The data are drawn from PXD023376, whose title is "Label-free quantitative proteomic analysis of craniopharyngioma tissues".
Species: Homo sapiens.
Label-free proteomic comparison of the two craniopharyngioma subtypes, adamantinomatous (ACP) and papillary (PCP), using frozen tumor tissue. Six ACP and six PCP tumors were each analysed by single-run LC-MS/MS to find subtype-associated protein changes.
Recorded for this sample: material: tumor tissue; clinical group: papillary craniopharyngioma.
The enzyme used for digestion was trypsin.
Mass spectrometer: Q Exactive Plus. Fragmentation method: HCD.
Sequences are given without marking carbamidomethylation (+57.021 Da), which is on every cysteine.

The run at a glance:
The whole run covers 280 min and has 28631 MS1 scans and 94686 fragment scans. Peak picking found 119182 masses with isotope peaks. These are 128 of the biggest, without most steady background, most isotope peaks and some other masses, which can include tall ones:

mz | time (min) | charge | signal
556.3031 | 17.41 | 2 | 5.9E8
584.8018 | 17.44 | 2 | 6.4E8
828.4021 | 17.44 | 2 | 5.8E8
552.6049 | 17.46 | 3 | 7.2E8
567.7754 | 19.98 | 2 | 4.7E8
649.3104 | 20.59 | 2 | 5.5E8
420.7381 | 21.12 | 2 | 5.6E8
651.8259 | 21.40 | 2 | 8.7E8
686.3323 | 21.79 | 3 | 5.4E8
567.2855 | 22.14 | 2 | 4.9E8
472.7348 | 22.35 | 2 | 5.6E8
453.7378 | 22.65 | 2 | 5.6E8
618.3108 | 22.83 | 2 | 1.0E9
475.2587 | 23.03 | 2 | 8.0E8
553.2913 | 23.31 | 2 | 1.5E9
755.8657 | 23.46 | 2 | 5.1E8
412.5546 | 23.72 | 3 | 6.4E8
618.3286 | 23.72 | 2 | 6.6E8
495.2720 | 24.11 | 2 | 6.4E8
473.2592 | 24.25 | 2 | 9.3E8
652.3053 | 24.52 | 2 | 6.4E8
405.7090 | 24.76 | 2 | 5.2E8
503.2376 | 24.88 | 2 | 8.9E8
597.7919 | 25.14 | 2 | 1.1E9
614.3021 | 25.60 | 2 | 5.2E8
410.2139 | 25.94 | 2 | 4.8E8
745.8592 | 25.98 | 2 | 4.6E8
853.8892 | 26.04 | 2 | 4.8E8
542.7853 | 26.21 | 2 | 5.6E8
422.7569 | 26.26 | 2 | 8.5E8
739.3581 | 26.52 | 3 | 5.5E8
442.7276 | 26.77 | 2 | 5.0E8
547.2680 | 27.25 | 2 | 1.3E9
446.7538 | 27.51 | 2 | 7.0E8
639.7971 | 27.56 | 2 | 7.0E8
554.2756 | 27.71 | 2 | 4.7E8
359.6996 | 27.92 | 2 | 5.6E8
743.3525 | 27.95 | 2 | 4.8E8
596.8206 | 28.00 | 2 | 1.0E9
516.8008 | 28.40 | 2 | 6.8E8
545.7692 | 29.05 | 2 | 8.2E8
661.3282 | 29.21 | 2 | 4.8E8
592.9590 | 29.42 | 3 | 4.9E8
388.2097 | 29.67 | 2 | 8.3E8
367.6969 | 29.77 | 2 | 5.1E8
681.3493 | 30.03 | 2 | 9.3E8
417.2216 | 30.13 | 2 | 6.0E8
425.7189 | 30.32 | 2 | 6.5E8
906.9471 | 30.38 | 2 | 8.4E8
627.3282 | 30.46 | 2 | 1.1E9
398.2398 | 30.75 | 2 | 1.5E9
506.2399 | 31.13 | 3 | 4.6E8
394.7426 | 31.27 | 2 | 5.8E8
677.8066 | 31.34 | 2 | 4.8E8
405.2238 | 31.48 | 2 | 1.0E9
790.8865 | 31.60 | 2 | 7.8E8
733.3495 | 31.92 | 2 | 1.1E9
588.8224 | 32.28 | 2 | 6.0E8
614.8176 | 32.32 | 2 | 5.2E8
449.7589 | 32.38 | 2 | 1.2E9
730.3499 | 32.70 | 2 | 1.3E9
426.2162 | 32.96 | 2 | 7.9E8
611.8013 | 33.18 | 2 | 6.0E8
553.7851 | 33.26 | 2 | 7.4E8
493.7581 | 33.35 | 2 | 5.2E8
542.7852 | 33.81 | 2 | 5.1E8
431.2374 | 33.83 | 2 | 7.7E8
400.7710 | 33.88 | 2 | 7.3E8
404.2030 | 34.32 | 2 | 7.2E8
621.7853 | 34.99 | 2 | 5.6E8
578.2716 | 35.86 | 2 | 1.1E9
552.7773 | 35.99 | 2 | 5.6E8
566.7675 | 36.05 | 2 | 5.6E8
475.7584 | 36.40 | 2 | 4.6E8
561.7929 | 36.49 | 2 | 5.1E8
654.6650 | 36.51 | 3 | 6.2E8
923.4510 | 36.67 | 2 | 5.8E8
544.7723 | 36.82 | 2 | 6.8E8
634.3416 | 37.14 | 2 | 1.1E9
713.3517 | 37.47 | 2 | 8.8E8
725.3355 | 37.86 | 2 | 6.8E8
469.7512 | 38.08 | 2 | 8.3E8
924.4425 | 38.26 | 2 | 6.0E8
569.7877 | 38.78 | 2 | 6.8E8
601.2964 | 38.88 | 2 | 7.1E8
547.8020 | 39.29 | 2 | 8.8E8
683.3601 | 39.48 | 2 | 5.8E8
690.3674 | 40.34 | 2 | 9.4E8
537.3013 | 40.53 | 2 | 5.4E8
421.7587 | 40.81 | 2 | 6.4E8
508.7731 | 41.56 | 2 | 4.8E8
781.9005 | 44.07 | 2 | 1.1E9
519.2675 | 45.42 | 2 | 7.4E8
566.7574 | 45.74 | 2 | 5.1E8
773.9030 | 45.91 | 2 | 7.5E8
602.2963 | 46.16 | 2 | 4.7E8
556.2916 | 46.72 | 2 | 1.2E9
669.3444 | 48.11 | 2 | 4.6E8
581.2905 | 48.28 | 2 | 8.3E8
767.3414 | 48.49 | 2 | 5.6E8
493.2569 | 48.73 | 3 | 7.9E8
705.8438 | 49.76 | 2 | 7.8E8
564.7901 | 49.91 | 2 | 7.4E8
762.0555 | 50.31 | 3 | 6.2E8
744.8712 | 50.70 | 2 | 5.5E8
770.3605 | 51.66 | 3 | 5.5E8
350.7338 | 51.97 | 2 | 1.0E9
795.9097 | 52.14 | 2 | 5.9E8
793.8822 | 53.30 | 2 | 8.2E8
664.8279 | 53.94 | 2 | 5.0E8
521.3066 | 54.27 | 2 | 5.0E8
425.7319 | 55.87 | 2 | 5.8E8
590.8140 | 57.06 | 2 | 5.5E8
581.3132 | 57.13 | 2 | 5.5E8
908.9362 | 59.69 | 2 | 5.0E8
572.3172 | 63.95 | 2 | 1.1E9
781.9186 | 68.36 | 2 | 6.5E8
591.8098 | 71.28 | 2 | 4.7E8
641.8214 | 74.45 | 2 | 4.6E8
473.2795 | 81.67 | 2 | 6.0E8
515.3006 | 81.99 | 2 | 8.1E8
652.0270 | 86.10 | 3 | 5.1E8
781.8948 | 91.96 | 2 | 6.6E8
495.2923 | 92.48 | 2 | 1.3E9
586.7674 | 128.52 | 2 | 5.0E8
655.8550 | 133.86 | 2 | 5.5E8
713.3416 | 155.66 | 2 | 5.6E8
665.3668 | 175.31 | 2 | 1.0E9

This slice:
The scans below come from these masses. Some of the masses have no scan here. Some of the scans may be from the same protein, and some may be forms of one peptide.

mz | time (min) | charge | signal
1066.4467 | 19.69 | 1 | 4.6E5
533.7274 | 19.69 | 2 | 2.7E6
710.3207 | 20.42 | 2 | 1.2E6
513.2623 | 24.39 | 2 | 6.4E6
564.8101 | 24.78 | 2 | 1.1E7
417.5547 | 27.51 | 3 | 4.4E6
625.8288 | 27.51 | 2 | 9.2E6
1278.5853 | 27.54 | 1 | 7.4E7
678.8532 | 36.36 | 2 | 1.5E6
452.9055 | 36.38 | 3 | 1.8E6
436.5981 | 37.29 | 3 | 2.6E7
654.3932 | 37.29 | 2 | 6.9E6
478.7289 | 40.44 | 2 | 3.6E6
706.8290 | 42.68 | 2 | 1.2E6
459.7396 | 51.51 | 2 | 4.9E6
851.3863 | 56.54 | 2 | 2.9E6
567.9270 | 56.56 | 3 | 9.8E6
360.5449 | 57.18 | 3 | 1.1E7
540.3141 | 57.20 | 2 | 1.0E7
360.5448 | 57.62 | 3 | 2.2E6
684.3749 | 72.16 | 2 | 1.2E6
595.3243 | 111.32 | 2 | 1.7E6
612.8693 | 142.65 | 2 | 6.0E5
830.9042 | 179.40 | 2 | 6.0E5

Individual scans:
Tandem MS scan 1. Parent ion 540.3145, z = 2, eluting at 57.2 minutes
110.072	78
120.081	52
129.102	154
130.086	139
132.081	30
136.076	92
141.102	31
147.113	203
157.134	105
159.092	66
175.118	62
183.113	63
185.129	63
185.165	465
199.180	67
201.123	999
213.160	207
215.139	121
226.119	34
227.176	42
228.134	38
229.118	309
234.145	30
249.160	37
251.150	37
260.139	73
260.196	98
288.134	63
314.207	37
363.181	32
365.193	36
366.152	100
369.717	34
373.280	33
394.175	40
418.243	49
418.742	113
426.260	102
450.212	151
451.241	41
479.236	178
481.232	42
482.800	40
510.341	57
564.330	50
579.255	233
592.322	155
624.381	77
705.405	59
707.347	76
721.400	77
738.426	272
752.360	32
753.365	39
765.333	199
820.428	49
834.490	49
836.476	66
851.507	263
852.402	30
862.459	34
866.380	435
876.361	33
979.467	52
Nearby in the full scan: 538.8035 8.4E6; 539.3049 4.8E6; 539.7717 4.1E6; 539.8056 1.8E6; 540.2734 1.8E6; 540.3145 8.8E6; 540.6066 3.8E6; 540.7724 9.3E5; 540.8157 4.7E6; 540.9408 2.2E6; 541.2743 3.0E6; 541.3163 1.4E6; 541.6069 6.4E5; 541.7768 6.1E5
Fragment matches: 147.113 y1, 260.196 y2, 373.280 y3, 510.341 y4, 624.381 y5, 738.426 y6, 369.717 y6²⁺, 851.507 y7, 426.260 y7²⁺, 482.800 y8²⁺, 229.118 b2, 707.347 b6, 820.428 b7, 129.102 y1-H2O, 130.086 y1-NH3, 721.400 y6-NH3, 834.490 y7-NH3, 201.123 a2, 314.207 a3, 199.180 internal-LL-CO, 227.176 internal-LL, 228.134 internal-LN, 251.150 internal-HI, 365.193 internal-NHI, 366.152 internal-NNH, 479.236 internal-LNNH, 110.072 imm. H
Candidate peptides:
1. DLLNNHILK 99%
Source protein: Transforming growth factor-beta-induced protein ig-h3 (TGFBI, Q15582)

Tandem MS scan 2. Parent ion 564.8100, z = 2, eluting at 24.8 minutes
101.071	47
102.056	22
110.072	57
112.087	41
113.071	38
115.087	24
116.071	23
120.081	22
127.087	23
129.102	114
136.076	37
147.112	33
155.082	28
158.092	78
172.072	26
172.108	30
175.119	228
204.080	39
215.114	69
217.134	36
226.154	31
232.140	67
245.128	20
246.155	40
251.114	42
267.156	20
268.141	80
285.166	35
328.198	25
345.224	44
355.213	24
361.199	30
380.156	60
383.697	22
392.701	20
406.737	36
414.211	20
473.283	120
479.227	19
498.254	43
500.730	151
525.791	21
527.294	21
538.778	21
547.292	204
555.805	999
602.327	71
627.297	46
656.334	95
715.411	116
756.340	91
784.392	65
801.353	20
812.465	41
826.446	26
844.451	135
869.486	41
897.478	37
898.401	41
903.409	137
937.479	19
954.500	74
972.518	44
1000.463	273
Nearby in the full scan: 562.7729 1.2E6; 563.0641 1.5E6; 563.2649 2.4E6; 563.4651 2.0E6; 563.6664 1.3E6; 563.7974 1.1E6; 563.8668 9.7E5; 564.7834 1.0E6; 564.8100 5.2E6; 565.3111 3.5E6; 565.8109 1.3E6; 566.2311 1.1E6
Fragment matches: 175.119 y1, 232.140 y2, 345.224 y3, 473.283 y4, 602.327 y5, 715.411 y6, 844.451 y7, 285.166 b2, 414.211 b3, 527.294 b4, 656.334 b5, 784.392 b6, 392.701 b6²⁺, 897.478 b7, 954.500 b8, 158.092 y1-NH3, 215.114 y2-NH3, 328.198 y3-NH3, 826.446 y7-H2O, 267.156 b2-H2O, 268.141 b2-NH3, 383.697 b6-H2O²⁺, 937.479 b8-NH3, 101.071 a1, 869.486 a7, 555.805 parent-H2O²⁺, 102.056 imm. E, 112.087 imm. R-NH3
Candidate peptides:
1. QRELEQLGR 99%
Source protein: Plectin (PLEC, Q15149)

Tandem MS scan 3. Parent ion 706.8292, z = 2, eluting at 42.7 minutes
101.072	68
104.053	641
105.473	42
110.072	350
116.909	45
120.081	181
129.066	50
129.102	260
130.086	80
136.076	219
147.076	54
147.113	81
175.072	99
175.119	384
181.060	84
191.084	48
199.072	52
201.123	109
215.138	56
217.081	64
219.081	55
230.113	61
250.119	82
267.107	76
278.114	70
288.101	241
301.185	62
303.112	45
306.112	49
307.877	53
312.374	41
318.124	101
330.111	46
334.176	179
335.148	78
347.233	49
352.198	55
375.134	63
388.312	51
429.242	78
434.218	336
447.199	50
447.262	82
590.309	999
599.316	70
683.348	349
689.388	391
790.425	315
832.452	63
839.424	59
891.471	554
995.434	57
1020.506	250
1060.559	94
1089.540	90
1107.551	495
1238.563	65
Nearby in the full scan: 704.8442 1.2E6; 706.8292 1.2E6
Fragment matches: 175.119 y1, 335.148 y2, 434.218 y3, 590.309 y5, 790.425 y7, 891.471 y8, 1020.506 y9, 1107.551 y10, 175.072 b2, 306.112 b3, 318.124 y2-NH3, 1089.540 y10-H2O, 288.101 b3-H2O, 375.134 b4-H2O, 147.076 a2, 278.114 a3, 191.084 internal-SM-CO, 199.072 internal-SE-H2O, 201.123 internal-TV, 217.081 internal-SE, 219.081 internal-SM, 104.053 imm. M
Candidate peptides:
1. SSMSETTVGVVCR 99%
Source protein: Scavenger receptor cysteine-rich type 1 protein M130 (CD163, Q86VB7)

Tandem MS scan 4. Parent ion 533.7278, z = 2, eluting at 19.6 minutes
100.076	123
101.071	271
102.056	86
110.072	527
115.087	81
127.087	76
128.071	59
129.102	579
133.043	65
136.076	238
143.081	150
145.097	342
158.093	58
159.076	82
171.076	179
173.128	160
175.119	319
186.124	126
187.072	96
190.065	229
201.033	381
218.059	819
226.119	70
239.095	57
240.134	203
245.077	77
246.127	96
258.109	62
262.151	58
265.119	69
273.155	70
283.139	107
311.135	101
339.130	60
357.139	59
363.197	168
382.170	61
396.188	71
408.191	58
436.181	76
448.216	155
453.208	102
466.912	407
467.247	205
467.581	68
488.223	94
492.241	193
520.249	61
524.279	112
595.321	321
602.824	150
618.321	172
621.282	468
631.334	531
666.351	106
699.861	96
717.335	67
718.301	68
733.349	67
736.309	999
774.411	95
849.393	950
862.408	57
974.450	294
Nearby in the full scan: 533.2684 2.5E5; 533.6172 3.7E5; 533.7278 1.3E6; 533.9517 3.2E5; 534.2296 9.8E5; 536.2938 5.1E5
Fragment matches: 175.119 y1, 262.151 y2, 363.197 y3, 492.241 y4, 621.282 y5, 736.309 y6, 849.393 y7, 218.059 b2, 158.093 y1-NH3, 718.301 y6-H2O, 190.065 a2, 102.056 imm. E, 133.043 imm. C(cam)
Candidate peptides:
1. GCLDEETSR 99%
Source protein: Plectin (PLEC, Q15149)

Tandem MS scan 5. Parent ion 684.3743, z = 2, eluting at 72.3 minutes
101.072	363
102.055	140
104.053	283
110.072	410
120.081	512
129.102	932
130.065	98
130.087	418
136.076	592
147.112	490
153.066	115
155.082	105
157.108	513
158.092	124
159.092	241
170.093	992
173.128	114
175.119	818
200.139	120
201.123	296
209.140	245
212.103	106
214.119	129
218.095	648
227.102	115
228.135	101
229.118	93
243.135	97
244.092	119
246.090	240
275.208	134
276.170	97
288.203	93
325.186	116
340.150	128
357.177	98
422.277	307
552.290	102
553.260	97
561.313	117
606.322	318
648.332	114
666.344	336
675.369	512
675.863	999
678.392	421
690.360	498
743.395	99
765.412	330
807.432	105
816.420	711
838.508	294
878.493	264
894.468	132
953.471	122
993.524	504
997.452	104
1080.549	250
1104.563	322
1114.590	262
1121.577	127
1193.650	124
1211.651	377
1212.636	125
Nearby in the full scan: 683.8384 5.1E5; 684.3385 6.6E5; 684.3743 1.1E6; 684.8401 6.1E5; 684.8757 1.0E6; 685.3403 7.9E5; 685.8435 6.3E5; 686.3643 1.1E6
Fragment matches: 175.119 y1, 288.203 y2, 561.313 y4, 690.360 y5, 1114.590 y9, 1211.651 y10, 606.322 y10²⁺, 678.392 b6, 807.432 b7, 894.468 b8, 1080.549 b9, 157.108 y1-H2O, 158.092 y1-NH3, 675.369 parent-H2O²⁺, 675.863 parent-NH3²⁺, 102.055 imm. E, 159.092 imm. W
Candidate peptides:
1. RPPVLDESWIR 99%
Source protein: SUN domain-containing protein 1 (SUN1, O94901)

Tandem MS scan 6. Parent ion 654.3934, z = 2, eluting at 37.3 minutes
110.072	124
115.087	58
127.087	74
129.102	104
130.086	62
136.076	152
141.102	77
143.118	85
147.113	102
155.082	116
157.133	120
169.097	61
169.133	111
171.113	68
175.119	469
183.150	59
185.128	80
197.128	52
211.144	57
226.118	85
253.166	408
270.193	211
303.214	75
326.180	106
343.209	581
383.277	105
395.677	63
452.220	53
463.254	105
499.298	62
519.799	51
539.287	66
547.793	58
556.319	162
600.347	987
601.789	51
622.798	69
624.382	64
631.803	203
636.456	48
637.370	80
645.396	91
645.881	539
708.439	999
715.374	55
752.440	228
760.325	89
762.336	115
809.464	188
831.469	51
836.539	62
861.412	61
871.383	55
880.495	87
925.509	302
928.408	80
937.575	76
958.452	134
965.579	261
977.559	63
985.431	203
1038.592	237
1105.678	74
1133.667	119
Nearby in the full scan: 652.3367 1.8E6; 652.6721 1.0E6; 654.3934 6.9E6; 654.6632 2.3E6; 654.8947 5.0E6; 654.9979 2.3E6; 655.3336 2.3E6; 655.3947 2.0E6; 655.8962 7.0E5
Fragment matches: 175.119 y1, 343.209 y3, 600.347 y5, 715.374 y6, 925.509 y8, 463.254 y8²⁺, 1038.592 y9, 519.799 y9²⁺, 270.193 b2, 383.277 b3, 708.439 b6, 836.539 b7, 965.579 b8, 1133.667 b10, 326.180 y3-NH3, 253.166 b2-NH3, 1105.678 a10, 645.881 parent-NH3²⁺, 141.102 internal-PA-CO, 169.097 internal-PA, 183.150 internal-LP-CO, 211.144 internal-LP
Candidate peptides:
1. LRLPLDKEPAR 99%
Source protein: Plectin (PLEC, Q15149)
Further peaks fit a co-eluting peptide: SGDRGETGPAGPAGPVGPVGAR (3+, m/z 654.66): 499.298 y5, 556.319 y6, 752.440 y8, 760.325 b8, 809.464 y9, 880.495 y10, 928.408 b10, 977.559 y11, 985.431 b11

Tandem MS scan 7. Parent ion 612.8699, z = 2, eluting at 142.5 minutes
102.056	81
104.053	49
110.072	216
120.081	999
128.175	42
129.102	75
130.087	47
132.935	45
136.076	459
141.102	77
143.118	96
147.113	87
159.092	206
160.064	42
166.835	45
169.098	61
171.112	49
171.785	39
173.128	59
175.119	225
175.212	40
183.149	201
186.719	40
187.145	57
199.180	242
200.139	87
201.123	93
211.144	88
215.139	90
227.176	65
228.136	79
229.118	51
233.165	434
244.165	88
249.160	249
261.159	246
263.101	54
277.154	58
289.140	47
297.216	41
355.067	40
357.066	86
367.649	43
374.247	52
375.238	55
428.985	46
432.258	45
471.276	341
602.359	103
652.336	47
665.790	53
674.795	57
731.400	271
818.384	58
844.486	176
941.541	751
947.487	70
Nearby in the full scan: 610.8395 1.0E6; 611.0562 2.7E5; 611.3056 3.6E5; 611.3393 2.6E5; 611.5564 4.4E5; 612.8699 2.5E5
Fragment matches: 175.119 y1, 375.238 y3, 602.359 y5, 731.400 y6, 844.486 y7, 941.541 y8, 471.276 y8²⁺, 171.112 b2, 143.118 a2, 102.056 imm. E
Candidate peptides:
1. GIIPLENLSIR 99%
Source protein: Cytohesin-1 (CYTH1, Q15438) (or a close relative)

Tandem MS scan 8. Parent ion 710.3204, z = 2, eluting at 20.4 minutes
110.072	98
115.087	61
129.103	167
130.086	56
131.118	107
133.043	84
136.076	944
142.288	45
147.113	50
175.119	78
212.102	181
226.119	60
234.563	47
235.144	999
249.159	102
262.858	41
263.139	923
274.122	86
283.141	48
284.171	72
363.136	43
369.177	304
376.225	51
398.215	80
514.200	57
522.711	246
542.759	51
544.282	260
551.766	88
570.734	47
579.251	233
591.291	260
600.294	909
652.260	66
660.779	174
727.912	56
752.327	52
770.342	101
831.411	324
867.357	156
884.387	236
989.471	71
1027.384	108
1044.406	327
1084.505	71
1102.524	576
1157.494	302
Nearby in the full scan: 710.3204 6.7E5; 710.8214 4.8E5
Fragment matches: 147.113 y1, 284.171 y2, 398.215 y3, 770.342 y6, 884.387 y7, 1044.406 y8, 522.711 y8²⁺, 1157.494 y9, 579.251 y9²⁺, 660.779 y10²⁺, 263.139 b2, 376.225 b3, 129.103 y1-H2O, 130.086 y1-NH3, 752.327 y6-H2O, 867.357 y7-NH3, 1027.384 y8-NH3, 514.200 y8-NH3²⁺, 570.734 y9-NH3²⁺, 235.144 a2, 274.122 internal-LC, 110.072 imm. H, 133.043 imm. C(cam), 136.076 imm. Y
Candidate peptides:
1. VYLCNQDENHK 99%
Source protein: Desmocollin-2 (DSC2, Q02487)

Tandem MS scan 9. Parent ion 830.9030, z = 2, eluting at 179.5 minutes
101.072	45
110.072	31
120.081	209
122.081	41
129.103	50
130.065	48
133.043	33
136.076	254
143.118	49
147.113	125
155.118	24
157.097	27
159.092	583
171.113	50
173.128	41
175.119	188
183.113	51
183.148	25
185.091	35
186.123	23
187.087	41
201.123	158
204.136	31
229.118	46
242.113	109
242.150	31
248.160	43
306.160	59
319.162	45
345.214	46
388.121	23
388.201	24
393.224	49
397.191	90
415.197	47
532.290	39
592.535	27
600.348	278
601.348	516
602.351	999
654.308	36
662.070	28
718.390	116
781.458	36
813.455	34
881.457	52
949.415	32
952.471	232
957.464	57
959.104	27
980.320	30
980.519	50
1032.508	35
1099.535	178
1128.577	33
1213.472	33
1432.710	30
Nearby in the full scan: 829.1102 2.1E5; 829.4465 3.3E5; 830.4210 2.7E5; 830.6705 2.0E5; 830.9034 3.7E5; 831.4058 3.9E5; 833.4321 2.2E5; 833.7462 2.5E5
Fragment matches: 147.113 y1, 248.160 y2, 654.308 y5, 952.471 y8, 1099.535 y9, 229.118 b2, 415.197 b3, 129.103 y1-H2O, 397.191 b3-H2O, 201.123 a2, 101.072 imm. Q, 120.081 imm. F, 136.076 imm. Y, 159.092 imm. W
Candidate peptides:
1. EVWFFGLQYQDTK 99%
Source protein: Moesin (MSN, P26038)

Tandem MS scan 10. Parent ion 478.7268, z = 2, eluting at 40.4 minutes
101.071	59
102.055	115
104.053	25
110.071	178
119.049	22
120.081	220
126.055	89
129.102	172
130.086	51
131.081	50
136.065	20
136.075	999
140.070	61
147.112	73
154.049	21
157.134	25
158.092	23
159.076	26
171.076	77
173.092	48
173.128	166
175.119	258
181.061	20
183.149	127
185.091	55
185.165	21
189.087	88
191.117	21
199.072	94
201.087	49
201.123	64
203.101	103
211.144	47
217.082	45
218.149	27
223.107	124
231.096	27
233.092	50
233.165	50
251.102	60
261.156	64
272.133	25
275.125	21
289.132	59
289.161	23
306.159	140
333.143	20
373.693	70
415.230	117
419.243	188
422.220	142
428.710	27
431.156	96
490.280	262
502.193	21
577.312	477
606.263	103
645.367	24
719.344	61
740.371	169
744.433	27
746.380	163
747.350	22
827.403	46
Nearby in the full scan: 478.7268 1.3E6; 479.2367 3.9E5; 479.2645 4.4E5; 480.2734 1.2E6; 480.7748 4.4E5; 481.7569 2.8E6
Fragment matches: 175.119 y1, 306.159 y2, 419.243 y3, 490.280 y4, 577.312 y5, 289.161 y5²⁺, 740.371 y6, 827.403 y7, 217.082 b2, 158.092 y1-NH3, 289.132 y2-NH3, 199.072 b2-H2O, 102.055 a1, 189.087 a2, 131.081 internal-SA-CO, 159.076 internal-SA, 223.107 internal-SY-CO, 233.092 internal-SY-H2O, 251.102 internal-SY, 104.053 imm. M, 136.075 imm. Y
Candidate peptides:
1. ESYSALMR 99%
Source protein: Plectin (PLEC, Q15149)

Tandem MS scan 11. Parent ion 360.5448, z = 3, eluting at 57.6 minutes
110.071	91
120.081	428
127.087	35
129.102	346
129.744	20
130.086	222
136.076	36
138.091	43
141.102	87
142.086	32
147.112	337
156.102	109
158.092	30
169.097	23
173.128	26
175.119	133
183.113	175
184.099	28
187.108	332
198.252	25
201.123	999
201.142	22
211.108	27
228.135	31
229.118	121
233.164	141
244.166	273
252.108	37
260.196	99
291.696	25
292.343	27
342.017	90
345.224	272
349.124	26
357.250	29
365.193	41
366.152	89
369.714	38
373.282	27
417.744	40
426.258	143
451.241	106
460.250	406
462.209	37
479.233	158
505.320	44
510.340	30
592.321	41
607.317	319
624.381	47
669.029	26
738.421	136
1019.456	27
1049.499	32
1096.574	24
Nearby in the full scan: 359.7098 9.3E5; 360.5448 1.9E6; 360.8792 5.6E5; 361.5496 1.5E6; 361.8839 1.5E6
The same neutral mass as scan 1, at another charge and at about the same time. The peaks in common include that scan's y1, y2, y3, y4, y5, y6, y6²⁺ and y7²⁺.
Fragment matches: 147.112 y1, 260.196 y2, 373.282 y3, 510.340 y4, 624.381 y5, 738.421 y6, 369.714 y6²⁺, 426.258 y7²⁺, 229.118 b2, 129.102 y1-H2O, 130.086 y1-NH3, 417.744 y7-NH3²⁺, 211.108 b2-H2O, 201.123 a2, 365.193 internal-NHI, 366.152 internal-NNH, 479.233 internal-LNNH, 110.071 imm. H
Candidate peptides:
1. DLLNNHILK 99%
Source protein: Transforming growth factor-beta-induced protein ig-h3 (TGFBI, Q15582)

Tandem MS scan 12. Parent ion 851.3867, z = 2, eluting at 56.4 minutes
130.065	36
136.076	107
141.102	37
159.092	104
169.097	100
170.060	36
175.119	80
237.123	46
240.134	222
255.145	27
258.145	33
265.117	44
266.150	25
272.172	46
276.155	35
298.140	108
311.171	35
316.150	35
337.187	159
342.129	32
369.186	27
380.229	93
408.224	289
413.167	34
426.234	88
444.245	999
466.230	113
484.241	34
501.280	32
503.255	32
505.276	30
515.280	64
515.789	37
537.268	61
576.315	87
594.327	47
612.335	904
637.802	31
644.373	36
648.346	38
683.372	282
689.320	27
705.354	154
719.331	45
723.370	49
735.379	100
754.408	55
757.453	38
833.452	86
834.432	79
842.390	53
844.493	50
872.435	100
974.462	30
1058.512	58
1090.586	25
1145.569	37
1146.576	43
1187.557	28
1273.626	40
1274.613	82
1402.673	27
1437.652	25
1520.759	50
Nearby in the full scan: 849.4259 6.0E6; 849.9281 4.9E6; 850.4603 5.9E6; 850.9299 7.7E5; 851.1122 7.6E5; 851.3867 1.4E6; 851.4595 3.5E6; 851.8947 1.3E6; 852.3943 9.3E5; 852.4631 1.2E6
Fragment matches: 175.119 y1, 272.172 y2, 501.280 y4, 648.346 y5, 735.379 y6, 872.435 y7, 1058.512 y8, 1187.557 y9, 637.802 y10²⁺, 1437.652 y11, 719.331 y11²⁺, 265.117 b2, 255.145 y2-NH3, 237.123 a2, 136.076 imm. Y, 159.092 imm. W
Candidate peptides:
1. YTYSEWHSFTQPR 99%
Source protein: Desmocollin-2 (DSC2, Q02487) (or a close relative)

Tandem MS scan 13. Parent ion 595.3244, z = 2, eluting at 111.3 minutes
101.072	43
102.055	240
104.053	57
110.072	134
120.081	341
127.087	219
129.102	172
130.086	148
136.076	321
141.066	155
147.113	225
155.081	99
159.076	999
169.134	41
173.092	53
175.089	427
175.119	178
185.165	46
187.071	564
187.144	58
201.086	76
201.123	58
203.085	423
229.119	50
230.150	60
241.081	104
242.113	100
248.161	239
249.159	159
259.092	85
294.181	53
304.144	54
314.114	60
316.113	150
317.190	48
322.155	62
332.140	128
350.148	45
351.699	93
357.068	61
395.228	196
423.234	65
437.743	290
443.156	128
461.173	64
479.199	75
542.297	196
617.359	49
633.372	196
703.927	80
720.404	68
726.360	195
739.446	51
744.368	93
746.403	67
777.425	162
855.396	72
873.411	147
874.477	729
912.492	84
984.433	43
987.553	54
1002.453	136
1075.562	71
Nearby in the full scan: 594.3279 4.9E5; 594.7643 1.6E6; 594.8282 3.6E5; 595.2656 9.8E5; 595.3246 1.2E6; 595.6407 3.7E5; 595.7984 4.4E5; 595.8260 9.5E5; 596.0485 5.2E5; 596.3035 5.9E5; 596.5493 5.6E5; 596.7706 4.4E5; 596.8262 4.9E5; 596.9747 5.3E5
Fragment matches: 175.119 y1, 423.234 y3, 633.372 y5, 317.190 y5²⁺, 720.404 y6, 777.425 y7, 874.477 y8, 437.743 y8²⁺, 987.553 y9, 203.085 b2, 351.699 y6-H2O²⁺, 175.089 a2, 242.113 internal-PGS, 104.053 imm. M, 120.081 imm. F
Candidate peptides:
1. AMLPGSPLFTR 99%
Source protein: RelA-associated inhibitor (PPP1R13L, Q8WUF5)

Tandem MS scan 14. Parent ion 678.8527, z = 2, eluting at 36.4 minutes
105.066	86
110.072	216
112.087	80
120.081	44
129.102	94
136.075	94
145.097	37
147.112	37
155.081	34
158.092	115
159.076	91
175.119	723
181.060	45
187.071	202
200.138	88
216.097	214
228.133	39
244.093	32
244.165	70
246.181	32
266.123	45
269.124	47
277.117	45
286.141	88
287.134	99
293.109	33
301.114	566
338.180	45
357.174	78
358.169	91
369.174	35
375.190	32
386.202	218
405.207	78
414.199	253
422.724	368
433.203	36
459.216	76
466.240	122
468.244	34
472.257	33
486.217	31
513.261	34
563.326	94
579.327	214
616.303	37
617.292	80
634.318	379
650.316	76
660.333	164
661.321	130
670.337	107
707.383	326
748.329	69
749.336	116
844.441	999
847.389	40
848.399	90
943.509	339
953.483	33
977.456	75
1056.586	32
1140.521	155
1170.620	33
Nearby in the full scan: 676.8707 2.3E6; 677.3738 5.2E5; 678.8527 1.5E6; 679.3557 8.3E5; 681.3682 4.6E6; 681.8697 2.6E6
Fragment matches: 175.119 y1, 338.180 y2, 466.240 y3, 579.327 y4, 707.383 y5, 844.441 y6, 422.724 y6²⁺, 943.509 y7, 472.257 y7²⁺, 1056.586 y8, 187.071 b2, 301.114 b3, 414.199 b4, 513.261 b5, 650.316 b6, 158.092 y1-NH3, 159.076 a2, 386.202 a4, 670.337 parent-NH3²⁺, 200.138 internal-NL-CO, 216.097 internal-EN-CO, 228.133 internal-NL, 244.093 internal-EN, 266.123 internal-HQ, 357.174 internal-ENL, 110.072 imm. H, 112.087 imm. R-NH3, 136.075 imm. Y
Candidate peptides:
1. GENLVHQIQYR 99%
Source protein: Scavenger receptor cysteine-rich type 1 protein M130 (CD163, Q86VB7)

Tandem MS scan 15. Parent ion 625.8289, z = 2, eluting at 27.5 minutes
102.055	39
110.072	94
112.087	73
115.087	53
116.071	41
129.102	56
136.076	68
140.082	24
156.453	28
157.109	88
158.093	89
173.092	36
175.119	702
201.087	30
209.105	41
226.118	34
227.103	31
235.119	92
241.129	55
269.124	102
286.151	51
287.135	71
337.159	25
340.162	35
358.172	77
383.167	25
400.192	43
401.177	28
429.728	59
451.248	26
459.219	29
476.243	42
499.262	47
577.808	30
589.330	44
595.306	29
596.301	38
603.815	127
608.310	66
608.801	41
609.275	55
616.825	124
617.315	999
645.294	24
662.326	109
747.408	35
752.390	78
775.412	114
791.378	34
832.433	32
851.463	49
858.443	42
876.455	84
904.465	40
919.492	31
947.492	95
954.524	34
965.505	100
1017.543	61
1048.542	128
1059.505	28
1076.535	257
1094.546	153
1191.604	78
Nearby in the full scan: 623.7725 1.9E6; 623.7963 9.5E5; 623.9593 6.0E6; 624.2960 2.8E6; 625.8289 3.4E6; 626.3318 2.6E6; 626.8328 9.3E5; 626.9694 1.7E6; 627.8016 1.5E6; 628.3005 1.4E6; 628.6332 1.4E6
Fragment matches: 175.119 y1, 476.243 y4, 589.330 y5, 752.390 y6, 851.463 y7, 965.505 y8, 1094.546 y9, 286.151 b2, 400.192 b3, 499.262 b4, 662.326 b5, 775.412 b6, 876.455 b7, 947.492 b8, 1076.535 b9, 157.109 y1-H2O, 158.093 y1-NH3, 287.135 y2-NH3, 358.172 y3-NH3, 459.219 y4-NH3, 269.124 b2-NH3, 383.167 b3-NH3, 645.294 b5-NH3, 858.443 b7-H2O, 429.728 b7-H2O²⁺, 1059.505 b9-NH3, 1048.542 a9, 616.825 parent-H2O²⁺, 617.315 parent-NH3²⁺, 173.092 internal-TA, 201.087 internal-AE, 102.055 imm. E, 112.087 imm. R-NH3, 136.076 imm. Y
Candidate peptides:
1. RENVYLTAER 99%
Source protein: Retinol dehydrogenase 10 (RDH10, Q8IZV5)

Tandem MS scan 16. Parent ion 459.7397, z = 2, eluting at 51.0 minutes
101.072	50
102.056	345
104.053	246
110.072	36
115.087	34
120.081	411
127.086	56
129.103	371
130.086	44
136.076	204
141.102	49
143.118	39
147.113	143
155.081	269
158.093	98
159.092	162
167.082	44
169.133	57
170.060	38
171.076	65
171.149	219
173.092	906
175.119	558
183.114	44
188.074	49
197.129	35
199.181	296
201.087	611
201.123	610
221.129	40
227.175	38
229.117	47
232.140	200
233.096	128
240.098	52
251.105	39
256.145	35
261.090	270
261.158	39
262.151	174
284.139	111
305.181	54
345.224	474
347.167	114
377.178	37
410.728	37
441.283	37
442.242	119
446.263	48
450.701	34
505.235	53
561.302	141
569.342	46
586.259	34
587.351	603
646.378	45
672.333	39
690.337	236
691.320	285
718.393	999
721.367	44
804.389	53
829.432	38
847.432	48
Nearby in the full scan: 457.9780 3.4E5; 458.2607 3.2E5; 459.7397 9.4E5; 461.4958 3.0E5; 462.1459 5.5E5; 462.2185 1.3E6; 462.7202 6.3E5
Fragment matches: 175.119 y1, 345.224 y3, 587.351 y5, 718.393 y6, 847.432 y7, 201.087 b2, 158.093 y1-NH3, 441.283 y4-NH3, 569.342 y5-H2O, 173.092 a2, 233.096 internal-EM-CO, 261.090 internal-EM, 102.056 imm. E, 104.053 imm. M
Candidate peptides:
1. AEMELGLR 99%
Source protein: Hexokinase-1 (HK1, P19367)

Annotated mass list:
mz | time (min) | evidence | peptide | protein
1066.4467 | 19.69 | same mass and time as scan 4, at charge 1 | GCLDEETSR | PLEC
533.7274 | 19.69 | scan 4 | GCLDEETSR | PLEC
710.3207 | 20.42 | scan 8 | VYLCNQDENHK | DSC2
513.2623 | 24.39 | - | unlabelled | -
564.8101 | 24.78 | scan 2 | QRELEQLGR | PLEC
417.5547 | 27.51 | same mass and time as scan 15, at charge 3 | RENVYLTAER | RDH10
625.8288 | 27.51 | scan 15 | RENVYLTAER | RDH10
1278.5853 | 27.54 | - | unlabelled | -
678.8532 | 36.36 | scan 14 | GENLVHQIQYR | CD163
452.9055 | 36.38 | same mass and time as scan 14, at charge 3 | GENLVHQIQYR | CD163
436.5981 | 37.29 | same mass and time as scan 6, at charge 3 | LRLPLDKEPAR | PLEC
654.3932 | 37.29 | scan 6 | LRLPLDKEPAR | PLEC
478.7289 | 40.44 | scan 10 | ESYSALMR | PLEC
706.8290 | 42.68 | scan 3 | SSMSETTVGVVCR | CD163
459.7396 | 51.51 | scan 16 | AEMELGLR | HK1
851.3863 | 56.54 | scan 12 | YTYSEWHSFTQPR | DSC2 (or a close relative)
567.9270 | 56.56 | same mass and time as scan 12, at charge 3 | YTYSEWHSFTQPR | DSC2 (or a close relative)
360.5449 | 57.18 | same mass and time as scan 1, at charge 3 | DLLNNHILK | TGFBI
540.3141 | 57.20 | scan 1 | DLLNNHILK | TGFBI
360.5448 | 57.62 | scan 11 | DLLNNHILK | TGFBI
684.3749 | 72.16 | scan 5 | RPPVLDESWIR | SUN1
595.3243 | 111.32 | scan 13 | AMLPGSPLFTR | PPP1R13L
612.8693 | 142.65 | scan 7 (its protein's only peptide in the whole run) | GIIPLENLSIR | CYTH1 (or a close relative) (rests on one peptide)
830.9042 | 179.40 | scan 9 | EVWFFGLQYQDTK | MSN

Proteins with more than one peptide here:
- Scans 2, 4, 6 and 10: 4 peptides of Plectin (PLEC, Q15149). These scans cover residues 793-800, 1144-1154, 1336-1344 and 3298-3306 of its 4684 residues.
- Scans 3 and 14: 2 peptides of Scavenger receptor cysteine-rich type 1 protein M130 (CD163, Q86VB7). These scans cover residues 853-865 and 1087-1097 of its 1156 residues.
- Scans 8 and 12: 2 peptides of Desmocollin-2 (DSC2, Q02487). These scans cover residues 821-833 and 838-848 of its 901 residues. 1 of the peptides could also come from a close relative.